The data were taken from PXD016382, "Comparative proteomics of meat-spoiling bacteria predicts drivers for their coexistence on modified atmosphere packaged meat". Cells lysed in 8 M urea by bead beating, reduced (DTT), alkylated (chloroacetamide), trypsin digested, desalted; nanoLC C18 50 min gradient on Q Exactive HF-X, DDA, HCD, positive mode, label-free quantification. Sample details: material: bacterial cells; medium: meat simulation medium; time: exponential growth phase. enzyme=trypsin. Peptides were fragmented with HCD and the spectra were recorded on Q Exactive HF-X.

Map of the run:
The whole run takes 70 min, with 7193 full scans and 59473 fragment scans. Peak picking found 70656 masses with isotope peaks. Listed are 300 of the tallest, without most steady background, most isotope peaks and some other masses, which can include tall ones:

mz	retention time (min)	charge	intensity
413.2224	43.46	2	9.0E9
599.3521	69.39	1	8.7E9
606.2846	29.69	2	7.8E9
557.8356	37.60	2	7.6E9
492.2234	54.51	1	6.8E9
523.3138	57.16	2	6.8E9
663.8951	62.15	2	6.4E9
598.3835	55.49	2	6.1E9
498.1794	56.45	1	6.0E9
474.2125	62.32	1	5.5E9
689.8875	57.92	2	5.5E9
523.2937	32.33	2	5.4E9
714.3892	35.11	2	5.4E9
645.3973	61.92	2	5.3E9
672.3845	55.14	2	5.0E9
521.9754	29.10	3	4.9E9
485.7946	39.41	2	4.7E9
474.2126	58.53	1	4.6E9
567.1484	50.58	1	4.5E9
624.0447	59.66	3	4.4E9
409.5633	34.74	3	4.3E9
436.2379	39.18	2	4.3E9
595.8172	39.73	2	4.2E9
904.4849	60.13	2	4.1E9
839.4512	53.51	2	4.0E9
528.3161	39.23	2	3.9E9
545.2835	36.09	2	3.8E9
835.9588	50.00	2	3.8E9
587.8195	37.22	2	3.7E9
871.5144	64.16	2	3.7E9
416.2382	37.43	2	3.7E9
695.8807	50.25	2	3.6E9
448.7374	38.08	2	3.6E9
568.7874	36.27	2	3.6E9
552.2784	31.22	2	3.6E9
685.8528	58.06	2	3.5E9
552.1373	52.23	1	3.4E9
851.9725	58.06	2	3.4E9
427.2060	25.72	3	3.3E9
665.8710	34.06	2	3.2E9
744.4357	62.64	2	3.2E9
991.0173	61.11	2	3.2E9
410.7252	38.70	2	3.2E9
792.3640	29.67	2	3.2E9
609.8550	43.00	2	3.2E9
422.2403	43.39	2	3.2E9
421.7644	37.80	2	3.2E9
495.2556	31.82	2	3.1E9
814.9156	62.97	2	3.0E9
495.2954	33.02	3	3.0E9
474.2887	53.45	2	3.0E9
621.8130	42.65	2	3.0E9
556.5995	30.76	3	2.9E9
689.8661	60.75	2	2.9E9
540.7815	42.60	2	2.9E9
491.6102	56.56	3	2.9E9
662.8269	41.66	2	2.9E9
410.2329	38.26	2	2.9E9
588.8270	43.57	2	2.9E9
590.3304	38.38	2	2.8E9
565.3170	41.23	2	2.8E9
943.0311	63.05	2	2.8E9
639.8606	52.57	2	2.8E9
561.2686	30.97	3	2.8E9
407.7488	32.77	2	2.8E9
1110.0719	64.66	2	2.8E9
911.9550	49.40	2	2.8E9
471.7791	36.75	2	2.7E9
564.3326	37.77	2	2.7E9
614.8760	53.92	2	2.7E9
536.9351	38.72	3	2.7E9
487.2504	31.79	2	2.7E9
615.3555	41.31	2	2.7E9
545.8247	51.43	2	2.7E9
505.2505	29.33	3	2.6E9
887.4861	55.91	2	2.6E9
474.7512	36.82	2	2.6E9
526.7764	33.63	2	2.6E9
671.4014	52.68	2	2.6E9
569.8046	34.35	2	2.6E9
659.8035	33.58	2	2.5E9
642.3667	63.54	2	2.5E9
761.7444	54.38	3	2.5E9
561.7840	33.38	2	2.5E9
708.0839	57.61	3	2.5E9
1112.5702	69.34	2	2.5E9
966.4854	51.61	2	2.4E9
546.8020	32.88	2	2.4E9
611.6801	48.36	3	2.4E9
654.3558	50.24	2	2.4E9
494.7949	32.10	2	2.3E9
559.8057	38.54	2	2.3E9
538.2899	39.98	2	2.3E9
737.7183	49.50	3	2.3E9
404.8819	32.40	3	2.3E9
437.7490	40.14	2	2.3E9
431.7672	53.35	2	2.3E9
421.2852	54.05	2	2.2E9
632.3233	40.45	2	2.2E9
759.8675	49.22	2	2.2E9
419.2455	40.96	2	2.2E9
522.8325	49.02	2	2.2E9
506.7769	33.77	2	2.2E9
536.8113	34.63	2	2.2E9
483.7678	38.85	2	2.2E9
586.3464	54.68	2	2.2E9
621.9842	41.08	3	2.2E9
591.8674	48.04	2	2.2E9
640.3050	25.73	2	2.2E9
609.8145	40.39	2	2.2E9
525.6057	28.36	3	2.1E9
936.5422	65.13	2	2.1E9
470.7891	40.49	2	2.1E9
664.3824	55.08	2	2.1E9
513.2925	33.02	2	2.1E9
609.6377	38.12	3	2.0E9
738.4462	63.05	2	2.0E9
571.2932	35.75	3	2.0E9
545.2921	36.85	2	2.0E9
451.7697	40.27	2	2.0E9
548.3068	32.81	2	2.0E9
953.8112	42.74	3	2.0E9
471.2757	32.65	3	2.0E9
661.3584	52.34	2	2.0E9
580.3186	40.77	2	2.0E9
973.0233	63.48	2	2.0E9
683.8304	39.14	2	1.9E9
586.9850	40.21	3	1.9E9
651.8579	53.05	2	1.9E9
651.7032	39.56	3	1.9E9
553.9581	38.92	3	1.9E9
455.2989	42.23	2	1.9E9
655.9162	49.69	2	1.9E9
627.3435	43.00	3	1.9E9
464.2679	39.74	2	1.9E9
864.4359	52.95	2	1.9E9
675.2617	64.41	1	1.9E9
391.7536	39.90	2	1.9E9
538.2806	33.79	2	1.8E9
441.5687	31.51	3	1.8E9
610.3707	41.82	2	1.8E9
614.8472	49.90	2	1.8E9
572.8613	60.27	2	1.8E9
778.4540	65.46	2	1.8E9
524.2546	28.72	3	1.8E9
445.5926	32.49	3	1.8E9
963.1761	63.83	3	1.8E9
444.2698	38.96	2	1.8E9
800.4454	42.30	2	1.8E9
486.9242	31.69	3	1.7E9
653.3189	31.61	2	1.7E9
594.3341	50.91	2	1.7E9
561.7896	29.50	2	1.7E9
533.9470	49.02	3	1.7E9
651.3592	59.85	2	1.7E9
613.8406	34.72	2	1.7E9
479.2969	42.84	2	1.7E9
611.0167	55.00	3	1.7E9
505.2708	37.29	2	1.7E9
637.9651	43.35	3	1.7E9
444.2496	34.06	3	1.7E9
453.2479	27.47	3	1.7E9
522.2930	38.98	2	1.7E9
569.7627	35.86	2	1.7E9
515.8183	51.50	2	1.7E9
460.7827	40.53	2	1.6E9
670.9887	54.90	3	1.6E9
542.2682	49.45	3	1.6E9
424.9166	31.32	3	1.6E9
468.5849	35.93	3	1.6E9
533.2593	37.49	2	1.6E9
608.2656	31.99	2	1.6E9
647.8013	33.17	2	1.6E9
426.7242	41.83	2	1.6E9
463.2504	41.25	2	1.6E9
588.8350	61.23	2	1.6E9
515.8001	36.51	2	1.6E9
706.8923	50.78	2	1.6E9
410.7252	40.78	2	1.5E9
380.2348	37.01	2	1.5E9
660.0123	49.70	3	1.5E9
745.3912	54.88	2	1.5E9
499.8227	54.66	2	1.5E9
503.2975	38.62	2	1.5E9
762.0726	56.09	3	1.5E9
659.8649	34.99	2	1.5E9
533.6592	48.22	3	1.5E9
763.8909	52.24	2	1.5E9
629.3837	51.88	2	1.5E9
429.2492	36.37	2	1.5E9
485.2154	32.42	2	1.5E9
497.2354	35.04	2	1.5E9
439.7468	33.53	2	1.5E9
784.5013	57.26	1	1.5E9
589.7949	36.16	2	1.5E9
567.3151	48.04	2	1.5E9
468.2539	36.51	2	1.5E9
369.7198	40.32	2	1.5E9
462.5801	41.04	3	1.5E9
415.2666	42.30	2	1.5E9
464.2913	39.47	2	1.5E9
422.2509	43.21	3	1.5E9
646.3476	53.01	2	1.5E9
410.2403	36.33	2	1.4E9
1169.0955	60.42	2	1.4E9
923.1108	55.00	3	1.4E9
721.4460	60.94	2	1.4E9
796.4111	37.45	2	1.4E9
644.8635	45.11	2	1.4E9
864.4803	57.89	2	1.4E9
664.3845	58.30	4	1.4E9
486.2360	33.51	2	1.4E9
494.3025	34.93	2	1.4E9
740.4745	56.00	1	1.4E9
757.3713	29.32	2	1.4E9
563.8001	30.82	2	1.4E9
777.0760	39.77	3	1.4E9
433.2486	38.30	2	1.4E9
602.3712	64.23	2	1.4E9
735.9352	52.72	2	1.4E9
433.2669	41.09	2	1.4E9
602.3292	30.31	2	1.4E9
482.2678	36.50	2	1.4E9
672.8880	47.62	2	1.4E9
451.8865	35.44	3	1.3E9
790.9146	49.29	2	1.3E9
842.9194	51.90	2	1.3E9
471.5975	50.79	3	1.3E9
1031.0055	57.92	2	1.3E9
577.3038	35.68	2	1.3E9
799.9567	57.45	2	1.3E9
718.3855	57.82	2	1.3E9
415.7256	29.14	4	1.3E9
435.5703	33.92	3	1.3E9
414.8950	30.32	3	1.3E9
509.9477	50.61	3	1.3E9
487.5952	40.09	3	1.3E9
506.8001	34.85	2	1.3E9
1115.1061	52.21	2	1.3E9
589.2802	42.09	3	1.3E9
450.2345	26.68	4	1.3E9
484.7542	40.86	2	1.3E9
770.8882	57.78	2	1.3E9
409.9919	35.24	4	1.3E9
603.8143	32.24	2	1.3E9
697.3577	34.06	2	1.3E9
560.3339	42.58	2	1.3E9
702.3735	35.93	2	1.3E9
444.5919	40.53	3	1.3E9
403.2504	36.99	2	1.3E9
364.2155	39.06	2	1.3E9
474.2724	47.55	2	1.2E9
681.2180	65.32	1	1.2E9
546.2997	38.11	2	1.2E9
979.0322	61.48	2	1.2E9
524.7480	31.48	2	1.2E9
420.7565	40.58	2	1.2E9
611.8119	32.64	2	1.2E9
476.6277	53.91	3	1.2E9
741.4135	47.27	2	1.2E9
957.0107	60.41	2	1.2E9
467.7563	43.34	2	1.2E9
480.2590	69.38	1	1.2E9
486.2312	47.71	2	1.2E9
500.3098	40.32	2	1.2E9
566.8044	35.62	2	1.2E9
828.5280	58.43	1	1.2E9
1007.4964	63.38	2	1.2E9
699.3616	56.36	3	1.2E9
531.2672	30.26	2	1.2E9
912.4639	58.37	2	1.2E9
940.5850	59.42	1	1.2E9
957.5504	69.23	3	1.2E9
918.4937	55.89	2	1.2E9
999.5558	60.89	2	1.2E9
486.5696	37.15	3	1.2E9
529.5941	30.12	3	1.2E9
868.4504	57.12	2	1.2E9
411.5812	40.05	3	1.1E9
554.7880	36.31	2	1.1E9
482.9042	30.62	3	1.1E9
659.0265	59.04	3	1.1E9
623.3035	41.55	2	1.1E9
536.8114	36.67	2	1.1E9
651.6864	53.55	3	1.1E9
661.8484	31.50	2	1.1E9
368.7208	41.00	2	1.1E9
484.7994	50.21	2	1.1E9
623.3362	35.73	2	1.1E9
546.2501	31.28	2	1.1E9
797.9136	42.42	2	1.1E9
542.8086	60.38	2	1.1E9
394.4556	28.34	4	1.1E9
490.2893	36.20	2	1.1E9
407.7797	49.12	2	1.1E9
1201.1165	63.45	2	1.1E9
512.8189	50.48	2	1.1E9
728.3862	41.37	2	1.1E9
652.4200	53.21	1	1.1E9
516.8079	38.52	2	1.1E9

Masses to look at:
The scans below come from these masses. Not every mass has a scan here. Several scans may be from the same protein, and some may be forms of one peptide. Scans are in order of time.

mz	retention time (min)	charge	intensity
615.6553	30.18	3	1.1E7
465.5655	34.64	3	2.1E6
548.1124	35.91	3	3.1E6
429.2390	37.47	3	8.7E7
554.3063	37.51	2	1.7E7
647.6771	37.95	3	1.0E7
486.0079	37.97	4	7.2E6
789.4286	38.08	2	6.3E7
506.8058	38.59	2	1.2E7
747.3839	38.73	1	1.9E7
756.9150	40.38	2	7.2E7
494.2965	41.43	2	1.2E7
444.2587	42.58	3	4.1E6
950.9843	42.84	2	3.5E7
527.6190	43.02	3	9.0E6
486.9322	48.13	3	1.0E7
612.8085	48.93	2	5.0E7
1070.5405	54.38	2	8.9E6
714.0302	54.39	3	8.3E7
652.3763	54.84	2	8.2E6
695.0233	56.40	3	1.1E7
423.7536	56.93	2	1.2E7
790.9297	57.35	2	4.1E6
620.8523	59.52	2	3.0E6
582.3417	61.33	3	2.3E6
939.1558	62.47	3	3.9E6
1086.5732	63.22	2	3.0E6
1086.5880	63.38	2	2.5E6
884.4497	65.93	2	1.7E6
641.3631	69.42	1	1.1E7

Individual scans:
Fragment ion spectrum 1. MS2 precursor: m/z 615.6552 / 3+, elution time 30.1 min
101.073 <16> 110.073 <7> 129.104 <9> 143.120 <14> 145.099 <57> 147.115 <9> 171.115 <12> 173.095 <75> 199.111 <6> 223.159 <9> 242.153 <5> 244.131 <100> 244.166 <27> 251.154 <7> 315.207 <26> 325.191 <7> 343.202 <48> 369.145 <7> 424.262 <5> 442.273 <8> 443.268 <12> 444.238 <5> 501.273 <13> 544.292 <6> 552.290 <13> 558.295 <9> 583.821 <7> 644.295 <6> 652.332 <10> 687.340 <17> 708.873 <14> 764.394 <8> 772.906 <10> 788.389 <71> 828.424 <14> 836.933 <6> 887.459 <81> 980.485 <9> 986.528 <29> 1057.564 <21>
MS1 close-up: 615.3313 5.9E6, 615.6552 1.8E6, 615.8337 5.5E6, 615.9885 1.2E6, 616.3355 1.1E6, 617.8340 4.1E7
Explained peaks:
y1 +K 147.115
y8 986.528
y9(2+) +T 544.292
y11(2+) +TD 652.332
y12(2+) +L 708.873
y13(2+) +Q 772.906
y14(2+) +Q 836.933
b2 +TA 173.095
y1-H2O 129.104
y13-NH3(2+) 764.394
y14-NH3(2+) 828.424
a2 145.099
immonium Q 101.073
Ranked matches:
1. TAQQLTDTPKEEQVEK: 90%
Protein: Uncharacterized protein (CKN69_05795, A0A2R8A2G1)
Probable co-eluting peptide: TAAVVTEDAQPK/2 at m/z 615.33, with b3 244.131, b4 343.202, b5 442.273, y4 443.268, y5 558.295, y6 687.340, y7 788.389, y8 887.459, y10 1057.564

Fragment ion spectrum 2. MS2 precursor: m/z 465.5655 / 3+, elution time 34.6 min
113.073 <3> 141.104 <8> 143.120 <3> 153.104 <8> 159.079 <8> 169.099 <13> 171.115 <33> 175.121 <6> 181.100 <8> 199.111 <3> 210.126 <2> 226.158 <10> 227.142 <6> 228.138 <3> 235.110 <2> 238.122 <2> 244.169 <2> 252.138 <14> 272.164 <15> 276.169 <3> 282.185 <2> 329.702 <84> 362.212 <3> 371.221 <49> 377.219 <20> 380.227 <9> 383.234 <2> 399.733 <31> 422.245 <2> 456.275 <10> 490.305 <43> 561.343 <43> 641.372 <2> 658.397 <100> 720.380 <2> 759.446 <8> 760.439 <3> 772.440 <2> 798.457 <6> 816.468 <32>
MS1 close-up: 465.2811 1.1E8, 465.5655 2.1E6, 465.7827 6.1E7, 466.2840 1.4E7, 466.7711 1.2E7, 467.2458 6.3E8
Explained peaks: no assignments
Ranked matches: no confident match

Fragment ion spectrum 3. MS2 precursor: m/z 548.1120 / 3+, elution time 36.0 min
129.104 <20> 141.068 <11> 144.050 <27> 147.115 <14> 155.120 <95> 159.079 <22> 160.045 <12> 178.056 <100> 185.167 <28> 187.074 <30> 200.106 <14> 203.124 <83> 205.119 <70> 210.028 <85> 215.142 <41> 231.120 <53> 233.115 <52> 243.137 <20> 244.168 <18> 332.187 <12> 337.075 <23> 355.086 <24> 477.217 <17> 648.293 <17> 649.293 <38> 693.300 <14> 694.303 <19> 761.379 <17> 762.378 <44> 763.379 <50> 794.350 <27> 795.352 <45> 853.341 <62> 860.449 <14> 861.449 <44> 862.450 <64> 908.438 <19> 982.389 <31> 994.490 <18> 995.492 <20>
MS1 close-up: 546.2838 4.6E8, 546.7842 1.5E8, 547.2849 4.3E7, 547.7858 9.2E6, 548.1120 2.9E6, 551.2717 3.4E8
Explained peaks: no assignments
Ranked matches: unidentified

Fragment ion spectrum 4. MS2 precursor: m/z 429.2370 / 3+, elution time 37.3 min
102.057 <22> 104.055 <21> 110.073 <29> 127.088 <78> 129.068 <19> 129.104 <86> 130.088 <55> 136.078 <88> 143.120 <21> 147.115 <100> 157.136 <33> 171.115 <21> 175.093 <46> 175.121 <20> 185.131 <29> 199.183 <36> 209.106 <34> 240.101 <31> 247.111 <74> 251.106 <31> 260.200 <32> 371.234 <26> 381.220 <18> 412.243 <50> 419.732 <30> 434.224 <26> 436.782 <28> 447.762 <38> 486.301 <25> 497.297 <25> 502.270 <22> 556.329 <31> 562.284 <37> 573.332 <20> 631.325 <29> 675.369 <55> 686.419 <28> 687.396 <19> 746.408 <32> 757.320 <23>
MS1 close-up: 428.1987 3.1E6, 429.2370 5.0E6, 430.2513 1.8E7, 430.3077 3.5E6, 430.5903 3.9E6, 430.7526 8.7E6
Explained peaks:
y1 +K 147.115
y4 +PIE 486.301
y5 +S 573.332
y6 +L 686.419
y7(2+) +H 412.243
y8(2+) +A 447.762
y9(2+) +V 497.297
y1-H2O 129.104
y1-NH3 130.088
y3-H2O 371.234
a1 102.057
immonium H 110.073
immonium Y 136.078
Ranked matches:
1. EYVAHLSPIEK: 95%
Protein: Mga helix-turn-helix domain-containing protein (CKN69_06380, A0A2R8A2X8)

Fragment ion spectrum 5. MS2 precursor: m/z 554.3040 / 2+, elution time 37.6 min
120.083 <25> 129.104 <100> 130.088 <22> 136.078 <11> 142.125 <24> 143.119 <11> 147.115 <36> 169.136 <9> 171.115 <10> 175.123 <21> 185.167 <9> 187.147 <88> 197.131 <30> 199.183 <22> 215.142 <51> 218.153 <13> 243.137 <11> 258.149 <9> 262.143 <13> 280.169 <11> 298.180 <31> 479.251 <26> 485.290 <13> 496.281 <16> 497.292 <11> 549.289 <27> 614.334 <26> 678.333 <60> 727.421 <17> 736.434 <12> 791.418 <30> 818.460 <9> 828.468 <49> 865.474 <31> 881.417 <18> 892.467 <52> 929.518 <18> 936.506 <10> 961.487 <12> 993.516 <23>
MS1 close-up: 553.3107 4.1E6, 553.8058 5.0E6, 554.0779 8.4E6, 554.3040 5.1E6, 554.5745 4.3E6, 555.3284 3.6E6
Explained peaks:
y1 +R 175.123
y4 +NM(ox)I 549.289
y5 +E 678.333
y6 +L 791.418
y7 +T 892.467
y8 +T 993.516
b2 +IT 215.142
y4-CH4SO 485.290
y5-CH4SO 614.334
y6-CH4SO 727.421
y7-CH4SO 828.468
y8-CH4SO 929.518
b2-H2O 197.131
b3-H2O 298.180
a2 187.147
Ranked matches:
1. ITTLENM(ox)IR picked at isotope +1: 90%
Protein: Transcription elongation factor GreA (greA, A0A2R8A0Z4)

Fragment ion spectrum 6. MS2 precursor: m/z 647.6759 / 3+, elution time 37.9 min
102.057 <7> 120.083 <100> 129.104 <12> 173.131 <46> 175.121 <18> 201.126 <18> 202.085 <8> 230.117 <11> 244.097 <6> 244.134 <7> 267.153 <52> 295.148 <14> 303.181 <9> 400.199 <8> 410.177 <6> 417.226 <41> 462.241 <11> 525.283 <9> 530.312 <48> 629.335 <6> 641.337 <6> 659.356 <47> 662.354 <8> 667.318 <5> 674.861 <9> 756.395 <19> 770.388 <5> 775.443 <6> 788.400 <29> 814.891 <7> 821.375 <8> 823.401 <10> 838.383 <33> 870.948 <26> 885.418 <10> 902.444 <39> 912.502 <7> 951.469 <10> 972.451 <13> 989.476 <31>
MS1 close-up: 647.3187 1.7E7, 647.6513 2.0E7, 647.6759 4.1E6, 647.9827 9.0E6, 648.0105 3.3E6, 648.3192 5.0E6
Explained peaks:
y1 +R 175.121
y6 662.354
y7 +L 775.443
y8 +H 912.502
y9(2+) +H 525.283
y12(2+) +ALD 674.861
y13(2+) +Y 756.395
y15(2+) +TQ 870.948
b2 +TV 201.126
a2 173.131
immonium E 102.057
Ranked matches:
1. TVTQYALDHHLSEATVR: 99%
Protein: Mga helix-turn-helix domain-containing protein (CKN69_06380, A0A2R8A2X8)

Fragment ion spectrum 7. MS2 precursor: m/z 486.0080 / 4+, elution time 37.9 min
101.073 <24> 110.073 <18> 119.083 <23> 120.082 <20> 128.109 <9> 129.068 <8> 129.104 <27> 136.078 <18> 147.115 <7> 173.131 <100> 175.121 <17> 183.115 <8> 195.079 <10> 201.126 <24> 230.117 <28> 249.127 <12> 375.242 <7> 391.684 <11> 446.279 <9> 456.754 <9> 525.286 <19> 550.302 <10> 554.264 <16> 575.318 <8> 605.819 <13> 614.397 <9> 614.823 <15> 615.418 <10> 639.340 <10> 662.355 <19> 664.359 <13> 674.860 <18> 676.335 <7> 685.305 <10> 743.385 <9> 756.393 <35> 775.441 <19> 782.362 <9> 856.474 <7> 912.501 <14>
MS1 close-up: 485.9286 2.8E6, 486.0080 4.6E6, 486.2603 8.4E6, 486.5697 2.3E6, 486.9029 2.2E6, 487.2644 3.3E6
The same neutral mass as scan 6, in a different charge state and at about the same time. Recurring here: that scan's b2, y1, y6, y7, y8, y9(2+), y12(2+) and y13(2+).
Explained peaks:
y1 +R 175.121
y3 +TV 375.242
y4 +A 446.279
y5 +E 575.318
y6 +S 662.355
y7 +L 775.441
y8 +H 912.501
y8(2+) 456.754
y9(2+) +H 525.286
y11(2+) +LD 639.340
y12(2+) +A 674.860
y13(2+) +Y 756.393
b2 +TV 201.126
b2-H2O 183.115
a2 173.131
int. TQ 230.117
immonium Q 101.073
immonium H 110.073
immonium Y 136.078
Ranked matches:
1. TVTQYALDHHLSEATVR: 99%
Protein: Mga helix-turn-helix domain-containing protein (CKN69_06380, A0A2R8A2X8)
Probable co-eluting peptide: FKDADVPMTYDR/3 at m/z 486.57, with y4 554.264, b6 676.335, y5 685.305, y6 782.362

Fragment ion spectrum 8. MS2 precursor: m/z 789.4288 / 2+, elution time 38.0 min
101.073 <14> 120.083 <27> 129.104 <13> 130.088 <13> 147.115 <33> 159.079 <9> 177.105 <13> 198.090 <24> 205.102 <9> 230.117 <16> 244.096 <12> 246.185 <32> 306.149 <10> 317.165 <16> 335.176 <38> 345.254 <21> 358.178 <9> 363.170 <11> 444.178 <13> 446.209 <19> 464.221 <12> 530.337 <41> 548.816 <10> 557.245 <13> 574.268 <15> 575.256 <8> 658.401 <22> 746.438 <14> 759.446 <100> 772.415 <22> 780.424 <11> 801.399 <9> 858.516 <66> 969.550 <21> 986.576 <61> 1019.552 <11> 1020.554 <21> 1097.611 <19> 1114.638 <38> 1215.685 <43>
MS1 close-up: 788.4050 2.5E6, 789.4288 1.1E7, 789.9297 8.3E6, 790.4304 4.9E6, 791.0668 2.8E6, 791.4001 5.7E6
Explained peaks:
y1 +K 147.115
y2 +V 246.185
y3 +V 345.254
y5 +GQ 530.337
y6 +Q 658.401
y7 +T 759.446
y8 +V 858.516
y9 +Q 986.576
y10 +Q 1114.638
y11 +T 1215.685
b2 +GT 159.079
b4 +GF 363.170
b5 +T 464.221
y1-H2O 129.104
y1-NH3 130.088
y9-NH3 969.550
y10-NH3 1097.611
y10-H2O(2+) 548.816
b3-H2O 198.090
b5-H2O 446.209
b6-H2O 574.268
b6-NH3 575.256
b8-H2O 801.399
a4 335.176
precursor-H2O(2+) 780.424
int. GF-CO 177.105
int. GF 205.102
int. TQ 230.117
int. TGF 306.149
int. TQQ 358.178
immonium Q 101.073
immonium F 120.083
Ranked matches:
1. GTGFTQQVTQGQVVK: 99%
Protein: protein-N(pi)-phosphohistidine--sucrose phosphotransferase (CKN69_04525, A0A7Z8CZB0)

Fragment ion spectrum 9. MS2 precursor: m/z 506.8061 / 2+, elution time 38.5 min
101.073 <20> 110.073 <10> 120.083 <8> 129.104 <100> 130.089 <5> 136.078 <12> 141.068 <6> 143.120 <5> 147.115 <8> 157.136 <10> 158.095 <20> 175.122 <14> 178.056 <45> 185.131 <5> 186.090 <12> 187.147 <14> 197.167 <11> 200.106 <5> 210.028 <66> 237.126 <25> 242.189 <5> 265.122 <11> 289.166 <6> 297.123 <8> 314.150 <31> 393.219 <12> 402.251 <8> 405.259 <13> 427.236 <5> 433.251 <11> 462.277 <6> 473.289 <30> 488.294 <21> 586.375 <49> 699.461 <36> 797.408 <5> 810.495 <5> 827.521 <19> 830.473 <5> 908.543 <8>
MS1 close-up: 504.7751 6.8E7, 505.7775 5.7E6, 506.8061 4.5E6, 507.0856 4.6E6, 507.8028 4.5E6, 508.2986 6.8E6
Explained peaks:
y1 +R 175.122
y2 +N 289.166
y3 +I 402.251
y4 +A 473.289
y5 +I 586.375
y6 +I 699.461
y7 +Q 827.521
b2 +NA 186.090
b3 +Q 314.150
b4 +I 427.236
y7-NH3 810.495
b3-NH3 297.123
a2 158.095
immonium Q 101.073
Ranked matches:
1. NAQIIAINR: 99%
Protein: Mga helix-turn-helix domain-containing protein (CKN69_06380, A0A2R8A2X8)

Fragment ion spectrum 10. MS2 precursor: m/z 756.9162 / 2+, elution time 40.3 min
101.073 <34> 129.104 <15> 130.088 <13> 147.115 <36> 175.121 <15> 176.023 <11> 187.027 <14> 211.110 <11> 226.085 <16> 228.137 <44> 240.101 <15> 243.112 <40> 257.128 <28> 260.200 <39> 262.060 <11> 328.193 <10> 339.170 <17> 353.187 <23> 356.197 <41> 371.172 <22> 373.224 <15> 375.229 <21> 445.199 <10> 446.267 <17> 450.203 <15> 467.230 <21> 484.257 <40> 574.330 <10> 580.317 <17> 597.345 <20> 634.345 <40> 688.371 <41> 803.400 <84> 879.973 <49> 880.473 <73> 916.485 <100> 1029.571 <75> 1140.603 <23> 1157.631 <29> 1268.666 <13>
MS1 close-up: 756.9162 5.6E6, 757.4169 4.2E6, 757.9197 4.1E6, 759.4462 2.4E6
Explained peaks:
y1 +K 147.115
y2 +I 260.200
y3 +D 375.229
y4 +A 446.267
y5 +Q 574.330
y6 +N 688.371
y7 +D 803.400
y8 +L 916.485
y9 +L 1029.571
y10 +Q 1157.631
b2 +IN 228.137
b3 +Q 356.197
b4 +Q 484.257
b5 +L 597.345
y1-H2O 129.104
y1-NH3 130.088
y10-NH3 1140.603
y11-NH3 1268.666
y11-H2O(2+) 634.345
b2-NH3 211.110
b3-NH3 339.170
b4-NH3 467.230
b5-NH3 580.317
int. NQ 243.112
int. QQ 257.128
int. NQQ 371.172
immonium Q 101.073
Ranked matches:
1. INQQLLDNQADIK: 99%
Protein: protein-N(pi)-phosphohistidine--sucrose phosphotransferase (CKN69_04525, A0A7Z8CZB0)

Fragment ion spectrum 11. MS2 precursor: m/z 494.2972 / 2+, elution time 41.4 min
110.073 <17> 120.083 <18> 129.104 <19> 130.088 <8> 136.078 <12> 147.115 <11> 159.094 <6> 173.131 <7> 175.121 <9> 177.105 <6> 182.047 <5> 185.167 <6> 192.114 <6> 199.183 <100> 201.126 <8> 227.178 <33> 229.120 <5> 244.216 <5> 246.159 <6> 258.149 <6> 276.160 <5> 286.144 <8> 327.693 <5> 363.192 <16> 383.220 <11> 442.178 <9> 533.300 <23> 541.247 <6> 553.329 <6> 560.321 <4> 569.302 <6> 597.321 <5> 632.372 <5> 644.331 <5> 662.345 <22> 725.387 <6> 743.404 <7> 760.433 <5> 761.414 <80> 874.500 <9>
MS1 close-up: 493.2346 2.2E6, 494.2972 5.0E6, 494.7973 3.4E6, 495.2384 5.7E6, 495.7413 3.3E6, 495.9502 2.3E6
Explained peaks:
y1 +K 147.115
y2 +E 276.160
y3 +S 363.192
y5 +GL 533.300
y6 +E 662.345
y7 +V 761.414
y8 +I 874.500
b2 +LI 227.178
y1-H2O 129.104
y1-NH3 130.088
y2-H2O 258.149
y6-H2O 644.331
y7-H2O 743.404
a2 199.183
int. LS-CO 173.131
int. LS 201.126
int. VE 229.120
int. VEG 286.144
Ranked matches:
1. LIVEGLSEK: 98%
Protein: Mga helix-turn-helix domain-containing protein (CKN69_06380, A0A2R8A2X8)

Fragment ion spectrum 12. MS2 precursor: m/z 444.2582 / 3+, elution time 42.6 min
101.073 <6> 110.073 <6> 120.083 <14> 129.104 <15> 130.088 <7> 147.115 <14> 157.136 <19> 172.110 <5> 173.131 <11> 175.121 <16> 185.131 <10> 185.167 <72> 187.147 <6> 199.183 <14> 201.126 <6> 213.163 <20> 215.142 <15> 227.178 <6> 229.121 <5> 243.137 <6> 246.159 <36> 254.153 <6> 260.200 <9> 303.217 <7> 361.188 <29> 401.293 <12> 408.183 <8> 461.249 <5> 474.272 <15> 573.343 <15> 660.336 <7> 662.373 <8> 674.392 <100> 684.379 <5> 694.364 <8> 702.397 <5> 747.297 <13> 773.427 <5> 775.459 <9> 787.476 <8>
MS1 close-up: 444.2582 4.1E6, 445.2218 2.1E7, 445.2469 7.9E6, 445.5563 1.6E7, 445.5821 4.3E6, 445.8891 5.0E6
Explained peaks:
y1 +K 147.115
y5 662.373
y6 +L 775.459
b2 +IE 243.137
y1-NH3 130.088
a2 215.142
Ranked matches:
1. IEEALLNC(cam)LKK: 90%
Protein: Mga helix-turn-helix domain-containing protein (CKN69_06380, A0A2R8A2X8)

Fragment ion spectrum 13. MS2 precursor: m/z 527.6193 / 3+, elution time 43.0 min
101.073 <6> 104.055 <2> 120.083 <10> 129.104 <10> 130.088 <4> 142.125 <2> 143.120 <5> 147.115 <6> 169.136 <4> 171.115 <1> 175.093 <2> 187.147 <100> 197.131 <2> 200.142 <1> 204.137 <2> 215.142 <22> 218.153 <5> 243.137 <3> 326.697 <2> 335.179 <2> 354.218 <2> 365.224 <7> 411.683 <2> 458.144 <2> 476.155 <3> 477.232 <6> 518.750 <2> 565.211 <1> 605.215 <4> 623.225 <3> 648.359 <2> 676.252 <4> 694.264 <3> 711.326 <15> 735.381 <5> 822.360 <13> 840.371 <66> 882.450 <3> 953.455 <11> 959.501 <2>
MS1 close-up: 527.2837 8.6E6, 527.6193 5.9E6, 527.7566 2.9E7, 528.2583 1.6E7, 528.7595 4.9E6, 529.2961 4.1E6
Explained peaks:
y1 +K 147.115
y2 +G 204.137
y3 +M 335.179
y7 735.381
y8 +F 882.450
y1-H2O 129.104
y1-NH3 130.088
a1 101.073
a2 200.142
immonium M 104.055
immonium F 120.083
Ranked matches:
1. QVKDQVFSAELMGK picked at isotope +1: 90%
Protein: protein-N(pi)-phosphohistidine--sucrose phosphotransferase (CKN69_04525, A0A7Z8CZB0)

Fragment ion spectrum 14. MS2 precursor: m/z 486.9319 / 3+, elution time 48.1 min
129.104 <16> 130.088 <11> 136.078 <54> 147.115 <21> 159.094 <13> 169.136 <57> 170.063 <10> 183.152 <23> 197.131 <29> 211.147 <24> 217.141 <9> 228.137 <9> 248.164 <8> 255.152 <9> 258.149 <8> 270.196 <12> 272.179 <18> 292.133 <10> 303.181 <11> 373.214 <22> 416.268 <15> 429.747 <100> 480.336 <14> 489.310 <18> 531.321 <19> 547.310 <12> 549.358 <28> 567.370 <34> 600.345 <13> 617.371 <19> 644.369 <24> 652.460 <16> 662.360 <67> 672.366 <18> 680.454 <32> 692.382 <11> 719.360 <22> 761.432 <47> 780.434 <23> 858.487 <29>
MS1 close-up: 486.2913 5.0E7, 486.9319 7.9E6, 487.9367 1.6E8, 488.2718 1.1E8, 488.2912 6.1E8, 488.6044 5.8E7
Explained peaks:
y1 +K 147.115
y1-NH3 130.088
y2-NH3 258.149
a2 217.141
Ranked matches:
1. LMNLHAFNLEQK picked at isotope +1: 45%
Protein: Mga helix-turn-helix domain-containing protein (CKN69_06380, A0A2R8A2X8), if the peptide is right

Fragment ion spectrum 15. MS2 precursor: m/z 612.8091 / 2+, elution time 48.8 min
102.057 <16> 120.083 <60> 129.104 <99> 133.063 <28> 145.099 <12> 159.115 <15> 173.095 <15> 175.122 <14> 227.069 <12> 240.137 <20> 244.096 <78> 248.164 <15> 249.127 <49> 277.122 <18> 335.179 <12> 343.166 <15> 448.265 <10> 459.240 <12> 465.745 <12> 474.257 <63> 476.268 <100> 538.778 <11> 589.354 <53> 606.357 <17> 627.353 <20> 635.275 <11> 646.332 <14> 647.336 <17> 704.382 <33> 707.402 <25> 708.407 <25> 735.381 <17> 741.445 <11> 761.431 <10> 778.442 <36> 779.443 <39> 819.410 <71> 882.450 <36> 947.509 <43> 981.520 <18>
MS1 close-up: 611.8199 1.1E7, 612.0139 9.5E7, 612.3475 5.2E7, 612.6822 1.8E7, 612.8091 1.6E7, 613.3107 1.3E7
Explained peaks:
y3 +MGK 335.179
y4 +L 448.265
y7 +SAE 735.381
y8 +F 882.450
y9 +V 981.520
b2 +DQ 244.096
b3 +V 343.166
y1-H2O 129.104
b2-NH3 227.069
immonium E 102.057
immonium F 120.083
Ranked matches:
1. DQVFSAELMGK: 99%
Protein: protein-N(pi)-phosphohistidine--sucrose phosphotransferase (CKN69_04525, A0A7Z8CZB0)
Probable co-eluting peptide: ANKAELIESVATSTGLTK/3 at m/z 611.68, with y2 248.164, y6 606.357, b6 627.353, y7 707.402, y8 778.442

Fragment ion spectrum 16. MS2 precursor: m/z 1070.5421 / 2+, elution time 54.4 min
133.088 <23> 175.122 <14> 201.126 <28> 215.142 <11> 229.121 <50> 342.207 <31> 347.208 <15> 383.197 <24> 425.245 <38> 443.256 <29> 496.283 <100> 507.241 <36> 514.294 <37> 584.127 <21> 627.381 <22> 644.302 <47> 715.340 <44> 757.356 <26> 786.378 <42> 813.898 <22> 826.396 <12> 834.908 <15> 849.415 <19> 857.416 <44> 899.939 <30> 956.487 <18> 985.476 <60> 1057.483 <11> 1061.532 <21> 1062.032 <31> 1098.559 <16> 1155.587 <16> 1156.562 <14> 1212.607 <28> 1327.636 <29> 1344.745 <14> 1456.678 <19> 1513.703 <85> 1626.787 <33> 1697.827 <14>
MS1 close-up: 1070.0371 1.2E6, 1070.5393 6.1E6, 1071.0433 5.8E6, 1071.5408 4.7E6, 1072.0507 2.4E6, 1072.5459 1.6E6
Explained peaks:
y1 +R 175.122
y3 +AT 347.208
y4 +C(cam) 507.241
y5 +H 644.302
y6 +A 715.340
y7 +A 786.378
y8 +A 857.416
y9 +Q 985.476
y10 +I 1098.559
y11 +N 1212.607
y12 +D 1327.636
y13 +E 1456.678
y14 +G 1513.703
y14(2+) 757.356
y15 +L 1626.787
y15(2+) 813.898
y16 +A 1697.827
y16(2+) 849.415
y17(2+) +T 899.939
y18(2+) +L 956.487
b2 +DI 229.121
b3 +L 342.207
b4 +T 443.256
b5 +A 514.294
b6 +L 627.381
b4-H2O 425.245
b5-H2O 496.283
a2 201.126
precursor-H2O(2+) 1061.532
precursor-NH3(2+) 1062.032
int. LT 215.142
Ranked matches:
1. DILTALGEDNIQAAAHC(cam)ATR: 99%
Protein: protein-N(pi)-phosphohistidine--sucrose phosphotransferase (CKN69_04525, A0A7Z8CZB0)

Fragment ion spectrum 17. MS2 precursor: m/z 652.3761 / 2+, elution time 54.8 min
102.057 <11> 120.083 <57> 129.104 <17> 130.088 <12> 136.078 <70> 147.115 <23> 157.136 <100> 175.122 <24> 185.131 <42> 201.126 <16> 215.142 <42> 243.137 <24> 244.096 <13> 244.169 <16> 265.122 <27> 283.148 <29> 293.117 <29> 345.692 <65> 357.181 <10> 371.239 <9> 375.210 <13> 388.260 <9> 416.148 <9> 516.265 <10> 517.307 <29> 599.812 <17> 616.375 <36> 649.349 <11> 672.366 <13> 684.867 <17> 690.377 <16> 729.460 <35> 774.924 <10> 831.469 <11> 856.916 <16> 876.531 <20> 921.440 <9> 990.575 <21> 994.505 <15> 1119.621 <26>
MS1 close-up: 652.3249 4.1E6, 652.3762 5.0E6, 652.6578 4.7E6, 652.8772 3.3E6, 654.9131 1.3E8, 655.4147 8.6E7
Explained peaks:
y1 +K 147.115
y3 +QI 388.260
y4 +E 517.307
y5 +V 616.375
y6 +L 729.460
y7 +F 876.531
y8 +N 990.575
y9 +E 1119.621
b2 +AI 185.131
y1-H2O 129.104
y1-NH3 130.088
a2 157.136
int. IE-CO 215.142
int. IE 243.137
int. EN 244.096
int. IEN 357.181
int. NFL 375.210
immonium E 102.057
immonium F 120.083
Ranked matches:
1. AIENFLVEQIK: 99%
Protein: Mga helix-turn-helix domain-containing protein (CKN69_06380, A0A2R8A2X8)

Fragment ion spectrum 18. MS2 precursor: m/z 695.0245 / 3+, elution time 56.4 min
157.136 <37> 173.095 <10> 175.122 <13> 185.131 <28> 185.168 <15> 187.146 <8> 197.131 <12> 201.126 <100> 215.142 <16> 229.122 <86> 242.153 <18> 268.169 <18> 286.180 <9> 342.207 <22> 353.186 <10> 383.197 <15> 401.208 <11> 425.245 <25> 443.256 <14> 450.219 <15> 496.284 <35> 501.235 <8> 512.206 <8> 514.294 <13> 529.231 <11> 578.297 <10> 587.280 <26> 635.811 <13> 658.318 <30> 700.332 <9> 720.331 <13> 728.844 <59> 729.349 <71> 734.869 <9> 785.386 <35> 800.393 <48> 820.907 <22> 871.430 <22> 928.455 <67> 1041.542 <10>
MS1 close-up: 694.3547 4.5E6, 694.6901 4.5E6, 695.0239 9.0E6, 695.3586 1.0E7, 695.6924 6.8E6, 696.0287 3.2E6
Compared with scan 16, the neutral mass is about 57.02 Da lighter. Recurring here: that scan's b2, b3, b4, b5 and y1. Moved by the same mass: scan 16's y4 to 450.219, y5 to 587.280, y6 to 658.318, y7 to 729.349, y8 to 800.393.
Explained peaks:
y1 +R 175.122
y4 +CAT 450.219
y5 +H 587.280
y6 +A 658.318
y7 +A 729.349
y8 +A 800.393
y9 +Q 928.455
y10 +I 1041.542
y11(2+) +N 578.297
y12(2+) +D 635.811
y13(2+) +E 700.332
y14(2+) +G 728.844
y15(2+) +L 785.386
y16(2+) +A 820.907
y17(2+) +T 871.430
b2 +DI 229.122
b3 +L 342.207
b4 +T 443.256
b5 +A 514.294
y14-NH3(2+) 720.331
b4-H2O 425.245
b5-H2O 496.284
a2 201.126
int. AL-CO 157.136
int. TA 173.095
int. AL 185.131
int. LT-CO 187.146
int. LT-H2O 197.131
int. LT 215.142
int. IQ 242.153
int. LTA-H2O 268.169
int. LTA 286.180
Ranked matches:
1. DILTALGEDNIQAAAHCATR: 99%
Protein: protein-N(pi)-phosphohistidine--sucrose phosphotransferase (CKN69_04525, A0A7Z8CZB0)

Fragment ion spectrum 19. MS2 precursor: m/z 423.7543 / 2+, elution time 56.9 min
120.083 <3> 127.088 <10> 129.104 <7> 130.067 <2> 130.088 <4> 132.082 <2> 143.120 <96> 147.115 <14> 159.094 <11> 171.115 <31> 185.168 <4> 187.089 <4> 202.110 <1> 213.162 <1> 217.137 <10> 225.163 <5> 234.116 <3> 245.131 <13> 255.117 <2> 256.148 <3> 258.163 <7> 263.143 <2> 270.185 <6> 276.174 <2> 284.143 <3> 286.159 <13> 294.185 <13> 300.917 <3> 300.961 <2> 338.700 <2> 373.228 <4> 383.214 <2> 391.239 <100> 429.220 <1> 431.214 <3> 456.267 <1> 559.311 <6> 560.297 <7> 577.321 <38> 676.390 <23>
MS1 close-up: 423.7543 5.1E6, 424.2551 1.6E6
Explained peaks:
y1 +K 147.115
y2 +F 294.185
y3 +P 391.239
y4 +W 577.321
y5 +V 676.390
y5(2+) 338.700
b2 +GL 171.115
b3 +V 270.185
b4 +W 456.267
y1-H2O 129.104
y1-NH3 130.088
y2-H2O 276.174
y3-H2O 373.228
y4-H2O 559.311
y4-NH3 560.297
a2 143.120
int. LV-CO 185.168
int. LV 213.162
int. PF-CO 217.137
int. PF 245.131
int. WP-CO 256.148
int. VW-CO 258.163
int. WP 284.143
int. VW 286.159
int. VWP 383.214
int. WPF 431.214
immonium F 120.083
immonium W 159.094
Ranked matches:
1. GLVWPFK: 99%
Protein: Mga helix-turn-helix domain-containing protein (CKN69_06380, A0A2R8A2X8)

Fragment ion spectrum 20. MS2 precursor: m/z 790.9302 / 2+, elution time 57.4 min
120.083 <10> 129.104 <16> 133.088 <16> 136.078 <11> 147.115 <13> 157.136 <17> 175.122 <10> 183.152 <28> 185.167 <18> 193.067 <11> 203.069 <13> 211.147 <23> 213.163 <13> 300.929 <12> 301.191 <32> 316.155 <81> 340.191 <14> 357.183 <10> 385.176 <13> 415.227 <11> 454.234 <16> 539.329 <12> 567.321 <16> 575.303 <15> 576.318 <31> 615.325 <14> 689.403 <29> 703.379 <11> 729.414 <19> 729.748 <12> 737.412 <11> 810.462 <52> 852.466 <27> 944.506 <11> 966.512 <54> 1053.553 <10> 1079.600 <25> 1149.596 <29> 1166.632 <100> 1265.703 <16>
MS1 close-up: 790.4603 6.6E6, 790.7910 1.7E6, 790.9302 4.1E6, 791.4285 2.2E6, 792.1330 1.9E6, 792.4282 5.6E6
Explained peaks:
y1 +R 175.122
y5 576.318
y6 +L 689.403
y7 +Y 852.466
y8 +N 966.512
y9 +L 1079.600
y10 +S 1166.632
y11 +V 1265.703
b2 +SD 203.069
b3 +L 316.155
b4 +V 415.227
y10-NH3 1149.596
y10-NH3(2+) 575.303
int. LV-CO 185.167
int. LV 213.163
immonium Y 136.078
Ranked matches:
1. SDLVSLNYLSNLSR: 99%
Protein: Mga helix-turn-helix domain-containing protein (CKN69_06380, A0A2R8A2X8)

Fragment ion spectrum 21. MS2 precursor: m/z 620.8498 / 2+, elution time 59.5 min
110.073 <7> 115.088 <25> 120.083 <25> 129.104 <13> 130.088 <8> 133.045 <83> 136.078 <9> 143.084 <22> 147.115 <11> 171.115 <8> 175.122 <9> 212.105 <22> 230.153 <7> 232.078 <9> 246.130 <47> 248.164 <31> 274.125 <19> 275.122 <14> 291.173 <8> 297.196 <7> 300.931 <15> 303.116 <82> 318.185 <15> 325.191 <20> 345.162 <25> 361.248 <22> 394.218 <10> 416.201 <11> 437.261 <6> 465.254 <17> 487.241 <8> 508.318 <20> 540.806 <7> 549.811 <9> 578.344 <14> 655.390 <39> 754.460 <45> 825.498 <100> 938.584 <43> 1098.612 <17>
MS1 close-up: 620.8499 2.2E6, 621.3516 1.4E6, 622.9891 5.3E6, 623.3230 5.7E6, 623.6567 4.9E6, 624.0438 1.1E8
Explained peaks:
y1 +K 147.115
y2 +T 248.164
y3 +I 361.248
y4 +F 508.318
y5 +F 655.390
y6 +V 754.460
y7 +A 825.498
y8 +L 938.584
y9 +C(cam) 1098.612
y9(2+) 549.811
b2 +AA 143.084
b3 +C(cam) 303.116
b4 +L 416.201
b5 +A 487.241
y1-H2O 129.104
y1-NH3 130.088
y2-H2O 230.153
y9-H2O(2+) 540.806
a2 115.088
a3 275.122
int. AV 171.115
int. AC(cam) 232.078
int. C(cam)L-CO 246.130
int. C(cam)L 274.125
int. AVF 318.185
int. AC(cam)L 345.162
int. VFF 394.218
int. AVFF 465.254
immonium F 120.083
immonium C(cam) 133.045
Ranked matches:
1. AAC(cam)LAVFFITK: 99%
Protein: protein-N(pi)-phosphohistidine--sucrose phosphotransferase (CKN69_04525, A0A7Z8CZB0)

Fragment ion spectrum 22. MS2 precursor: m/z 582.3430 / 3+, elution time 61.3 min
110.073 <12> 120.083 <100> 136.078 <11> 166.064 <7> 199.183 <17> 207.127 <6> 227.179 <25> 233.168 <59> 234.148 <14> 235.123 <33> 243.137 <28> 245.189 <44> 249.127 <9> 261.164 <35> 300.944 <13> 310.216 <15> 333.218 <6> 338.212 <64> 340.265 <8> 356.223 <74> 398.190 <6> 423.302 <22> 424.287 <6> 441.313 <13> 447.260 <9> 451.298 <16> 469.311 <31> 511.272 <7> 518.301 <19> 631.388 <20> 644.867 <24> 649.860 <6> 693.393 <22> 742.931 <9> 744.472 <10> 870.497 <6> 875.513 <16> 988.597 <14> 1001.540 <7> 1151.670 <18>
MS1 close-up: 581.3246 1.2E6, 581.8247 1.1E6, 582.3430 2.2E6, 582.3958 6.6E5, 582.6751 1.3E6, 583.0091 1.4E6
Explained peaks:
y2 +SK 234.148
y3 +V 333.218
y4 +N 447.260
y5 +A 518.301
y6 +L 631.388
y7 +L 744.472
y8 +M 875.513
y9 +I 988.597
y10 +Y 1151.670
y11(2+) +H 644.867
y12(2+) +P 693.393
y13(2+) +V 742.931
b2 +FL 261.164
b7 870.497
b8 +M 1001.540
a2 233.168
int. LL-CO 199.183
int. PH-CO 207.127
int. LL 227.179
int. PH 235.123
int. LVP 310.216
int. PHY 398.190
int. PHYI 511.272
immonium H 110.073
immonium F 120.083
immonium Y 136.078
Ranked matches:
1. FLVPHYIMLLANVSK: 99%
Protein: Mga helix-turn-helix domain-containing protein (CKN69_06380, A0A2R8A2X8)

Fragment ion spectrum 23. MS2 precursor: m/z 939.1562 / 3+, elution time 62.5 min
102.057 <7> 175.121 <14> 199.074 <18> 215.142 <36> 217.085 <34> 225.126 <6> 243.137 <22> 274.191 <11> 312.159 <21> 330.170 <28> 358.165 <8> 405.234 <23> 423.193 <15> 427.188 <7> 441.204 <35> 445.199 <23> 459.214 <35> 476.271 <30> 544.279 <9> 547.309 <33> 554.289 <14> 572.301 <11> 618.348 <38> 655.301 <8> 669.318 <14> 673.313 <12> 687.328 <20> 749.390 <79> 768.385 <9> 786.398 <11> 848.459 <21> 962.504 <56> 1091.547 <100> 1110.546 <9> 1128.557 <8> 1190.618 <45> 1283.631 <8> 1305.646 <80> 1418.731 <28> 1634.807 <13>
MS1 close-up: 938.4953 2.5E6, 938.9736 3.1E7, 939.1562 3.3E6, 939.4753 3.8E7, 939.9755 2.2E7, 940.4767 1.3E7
Explained peaks: no assignments
Ranked matches: unidentified

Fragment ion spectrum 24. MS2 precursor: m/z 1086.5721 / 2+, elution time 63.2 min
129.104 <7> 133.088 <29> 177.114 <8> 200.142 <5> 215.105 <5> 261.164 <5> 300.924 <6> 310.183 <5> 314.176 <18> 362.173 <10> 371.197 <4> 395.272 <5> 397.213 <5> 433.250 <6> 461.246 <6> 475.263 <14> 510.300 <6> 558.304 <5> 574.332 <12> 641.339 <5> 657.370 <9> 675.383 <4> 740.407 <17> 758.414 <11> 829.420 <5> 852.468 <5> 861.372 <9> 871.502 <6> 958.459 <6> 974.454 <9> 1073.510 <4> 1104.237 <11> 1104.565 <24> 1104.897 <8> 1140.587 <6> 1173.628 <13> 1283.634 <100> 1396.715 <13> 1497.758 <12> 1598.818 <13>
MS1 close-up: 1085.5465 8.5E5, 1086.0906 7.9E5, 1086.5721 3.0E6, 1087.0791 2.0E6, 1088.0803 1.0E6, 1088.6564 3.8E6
Explained peaks:
y2 +YK 310.183
y6 829.420
y7 +E 958.459
y10 +PLD 1283.634
y11 +I 1396.715
y12 +T 1497.758
y13 +T 1598.818
b2 +VD 215.105
b3 +V 314.176
b4 +F 461.246
b5 +L 574.332
b6 +T 675.383
y1-H2O 129.104
b6-H2O 657.370
b7-H2O 758.414
b8-H2O 871.502
a4 433.250
int. FL 261.164
int. DVF 362.173
int. DVFL 475.263
Ranked matches:
1. VDVFLTTIPLDEYNEIYK: 99%
Protein: Mga helix-turn-helix domain-containing protein (CKN69_06380, A0A2R8A2X8)

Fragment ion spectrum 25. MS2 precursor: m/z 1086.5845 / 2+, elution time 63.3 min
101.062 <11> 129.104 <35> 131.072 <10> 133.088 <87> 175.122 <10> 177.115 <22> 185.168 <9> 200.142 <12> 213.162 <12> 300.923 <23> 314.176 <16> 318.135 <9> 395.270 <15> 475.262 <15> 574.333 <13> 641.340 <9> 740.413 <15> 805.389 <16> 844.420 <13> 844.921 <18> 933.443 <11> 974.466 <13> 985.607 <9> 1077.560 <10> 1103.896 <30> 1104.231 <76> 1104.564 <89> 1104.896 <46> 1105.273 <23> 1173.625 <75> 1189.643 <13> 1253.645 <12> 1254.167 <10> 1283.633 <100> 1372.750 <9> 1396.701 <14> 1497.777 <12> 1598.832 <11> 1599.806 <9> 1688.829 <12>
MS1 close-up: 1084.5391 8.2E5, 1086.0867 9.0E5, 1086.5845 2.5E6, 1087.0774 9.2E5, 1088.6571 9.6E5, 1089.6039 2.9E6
Same precursor as scan 24 and at about the same time. Recurring here: that scan's b3, b5, y10 and y11.
Explained peaks:
y10 1283.633
y11 +I 1396.701
b3 +VDV 314.176
b5 +FL 574.333
precursor-H2O(2+) 1077.560
Ranked matches:
1. VDVFLTTIPLDEYNEIYK: 60%
Protein: Mga helix-turn-helix domain-containing protein (CKN69_06380, A0A2R8A2X8), if the peptide is right

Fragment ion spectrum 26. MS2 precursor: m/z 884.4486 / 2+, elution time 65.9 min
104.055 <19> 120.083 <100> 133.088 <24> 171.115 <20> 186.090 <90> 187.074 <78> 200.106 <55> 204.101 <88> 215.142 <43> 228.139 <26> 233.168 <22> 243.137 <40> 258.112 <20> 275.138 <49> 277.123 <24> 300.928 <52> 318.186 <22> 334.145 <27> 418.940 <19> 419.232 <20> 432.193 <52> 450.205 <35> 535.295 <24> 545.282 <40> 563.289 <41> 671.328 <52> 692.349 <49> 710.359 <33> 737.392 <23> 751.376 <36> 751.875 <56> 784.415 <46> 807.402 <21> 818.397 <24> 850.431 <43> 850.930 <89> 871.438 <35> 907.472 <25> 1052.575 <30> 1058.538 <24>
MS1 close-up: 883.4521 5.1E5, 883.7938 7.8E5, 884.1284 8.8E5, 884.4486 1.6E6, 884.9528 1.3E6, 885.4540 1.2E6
Explained peaks:
y2 +QG 204.101
y3 +A 275.138
y11 1058.538
b5 450.205
b6 +I 563.289
b7 +F 710.359
y2-H2O 186.090
y2-NH3 187.074
y3-NH3 258.112
b5-H2O 432.193
b6-H2O 545.282
b7-H2O 692.349
a6 535.295
int. VA 171.115
int. AQ 200.106
int. NI 228.139
immonium M 104.055
immonium F 120.083
Ranked matches:
1. TGGSFIFPVASMANIAQG: 90%
Protein: protein-N(pi)-phosphohistidine--sucrose phosphotransferase (CKN69_04525, A0A7Z8CZB0)

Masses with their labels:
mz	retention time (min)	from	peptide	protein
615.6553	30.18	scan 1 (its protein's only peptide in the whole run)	TAQQLTDTPKEEQVEK	Uncharacterized protein (A0A2R8A2G1) (rests on one peptide)
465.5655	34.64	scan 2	unlabelled	-
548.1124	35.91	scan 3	unlabelled	-
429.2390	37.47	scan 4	EYVAHLSPIEK	Mga helix-turn-helix domain-containing protein (A0A2R8A2X8)
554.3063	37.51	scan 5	ITTLENM(ox)IR picked at isotope +1	greA
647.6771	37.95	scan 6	TVTQYALDHHLSEATVR	Mga helix-turn-helix domain-containing protein (A0A2R8A2X8)
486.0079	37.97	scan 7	TVTQYALDHHLSEATVR	Mga helix-turn-helix domain-containing protein (A0A2R8A2X8)
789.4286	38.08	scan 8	GTGFTQQVTQGQVVK	protein-N(pi)-phosphohistidine--sucrose phosphotransferase (A0A7Z8CZB0)
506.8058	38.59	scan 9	NAQIIAINR	Mga helix-turn-helix domain-containing protein (A0A2R8A2X8)
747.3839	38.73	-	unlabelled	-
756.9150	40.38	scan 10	INQQLLDNQADIK	protein-N(pi)-phosphohistidine--sucrose phosphotransferase (A0A7Z8CZB0)
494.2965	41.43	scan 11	LIVEGLSEK	Mga helix-turn-helix domain-containing protein (A0A2R8A2X8)
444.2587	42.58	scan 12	IEEALLNC(cam)LKK	Mga helix-turn-helix domain-containing protein (A0A2R8A2X8)
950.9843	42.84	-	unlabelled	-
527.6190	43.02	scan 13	QVKDQVFSAELMGK picked at isotope +1	protein-N(pi)-phosphohistidine--sucrose phosphotransferase (A0A7Z8CZB0)
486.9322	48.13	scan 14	LMNLHAFNLEQK picked at isotope +1 (only a guess)	Mga helix-turn-helix domain-containing protein (A0A2R8A2X8), if the peptide is right
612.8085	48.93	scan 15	DQVFSAELMGK	protein-N(pi)-phosphohistidine--sucrose phosphotransferase (A0A7Z8CZB0)
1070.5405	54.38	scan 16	DILTALGEDNIQAAAHC(cam)ATR	protein-N(pi)-phosphohistidine--sucrose phosphotransferase (A0A7Z8CZB0)
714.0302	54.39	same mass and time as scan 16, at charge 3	DILTALGEDNIQAAAHC(cam)ATR	protein-N(pi)-phosphohistidine--sucrose phosphotransferase (A0A7Z8CZB0)
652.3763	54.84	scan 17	AIENFLVEQIK	Mga helix-turn-helix domain-containing protein (A0A2R8A2X8)
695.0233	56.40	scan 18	DILTALGEDNIQAAAHCATR	protein-N(pi)-phosphohistidine--sucrose phosphotransferase (A0A7Z8CZB0)
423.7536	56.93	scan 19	GLVWPFK	Mga helix-turn-helix domain-containing protein (A0A2R8A2X8)
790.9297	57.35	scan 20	SDLVSLNYLSNLSR	Mga helix-turn-helix domain-containing protein (A0A2R8A2X8)
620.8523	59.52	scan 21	AAC(cam)LAVFFITK	protein-N(pi)-phosphohistidine--sucrose phosphotransferase (A0A7Z8CZB0)
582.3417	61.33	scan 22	FLVPHYIMLLANVSK	Mga helix-turn-helix domain-containing protein (A0A2R8A2X8)
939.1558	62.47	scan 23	unlabelled	-
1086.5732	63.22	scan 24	VDVFLTTIPLDEYNEIYK	Mga helix-turn-helix domain-containing protein (A0A2R8A2X8)
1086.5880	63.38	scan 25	VDVFLTTIPLDEYNEIYK (uncertain)	Mga helix-turn-helix domain-containing protein (A0A2R8A2X8), if the peptide is right
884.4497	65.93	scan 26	TGGSFIFPVASMANIAQG	protein-N(pi)-phosphohistidine--sucrose phosphotransferase (A0A7Z8CZB0)
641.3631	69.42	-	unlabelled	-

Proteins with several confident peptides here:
- Scans 4, 6, 7, 9, 11, 12, 17, 19, 20, 22 and 24: 10 peptides of Mga helix-turn-helix domain-containing protein (CKN69_06380, A0A2R8A2X8). These scans cover residues 113-129, 174-180, 189-208, 245-258, 379-393, 412-422, 445-471 and 481-491 of its 493 residues. Scans 14 and 25 may belong here too.
- Scans 8, 10, 13, 15, 16, 18, 21 and 26: 7 peptides of protein-N(pi)-phosphohistidine--sucrose phosphotransferase (CKN69_04525, A0A7Z8CZB0). These scans cover residues 9-28, 39-51, 341-369, 511-524 and 576-590 of its 650 residues.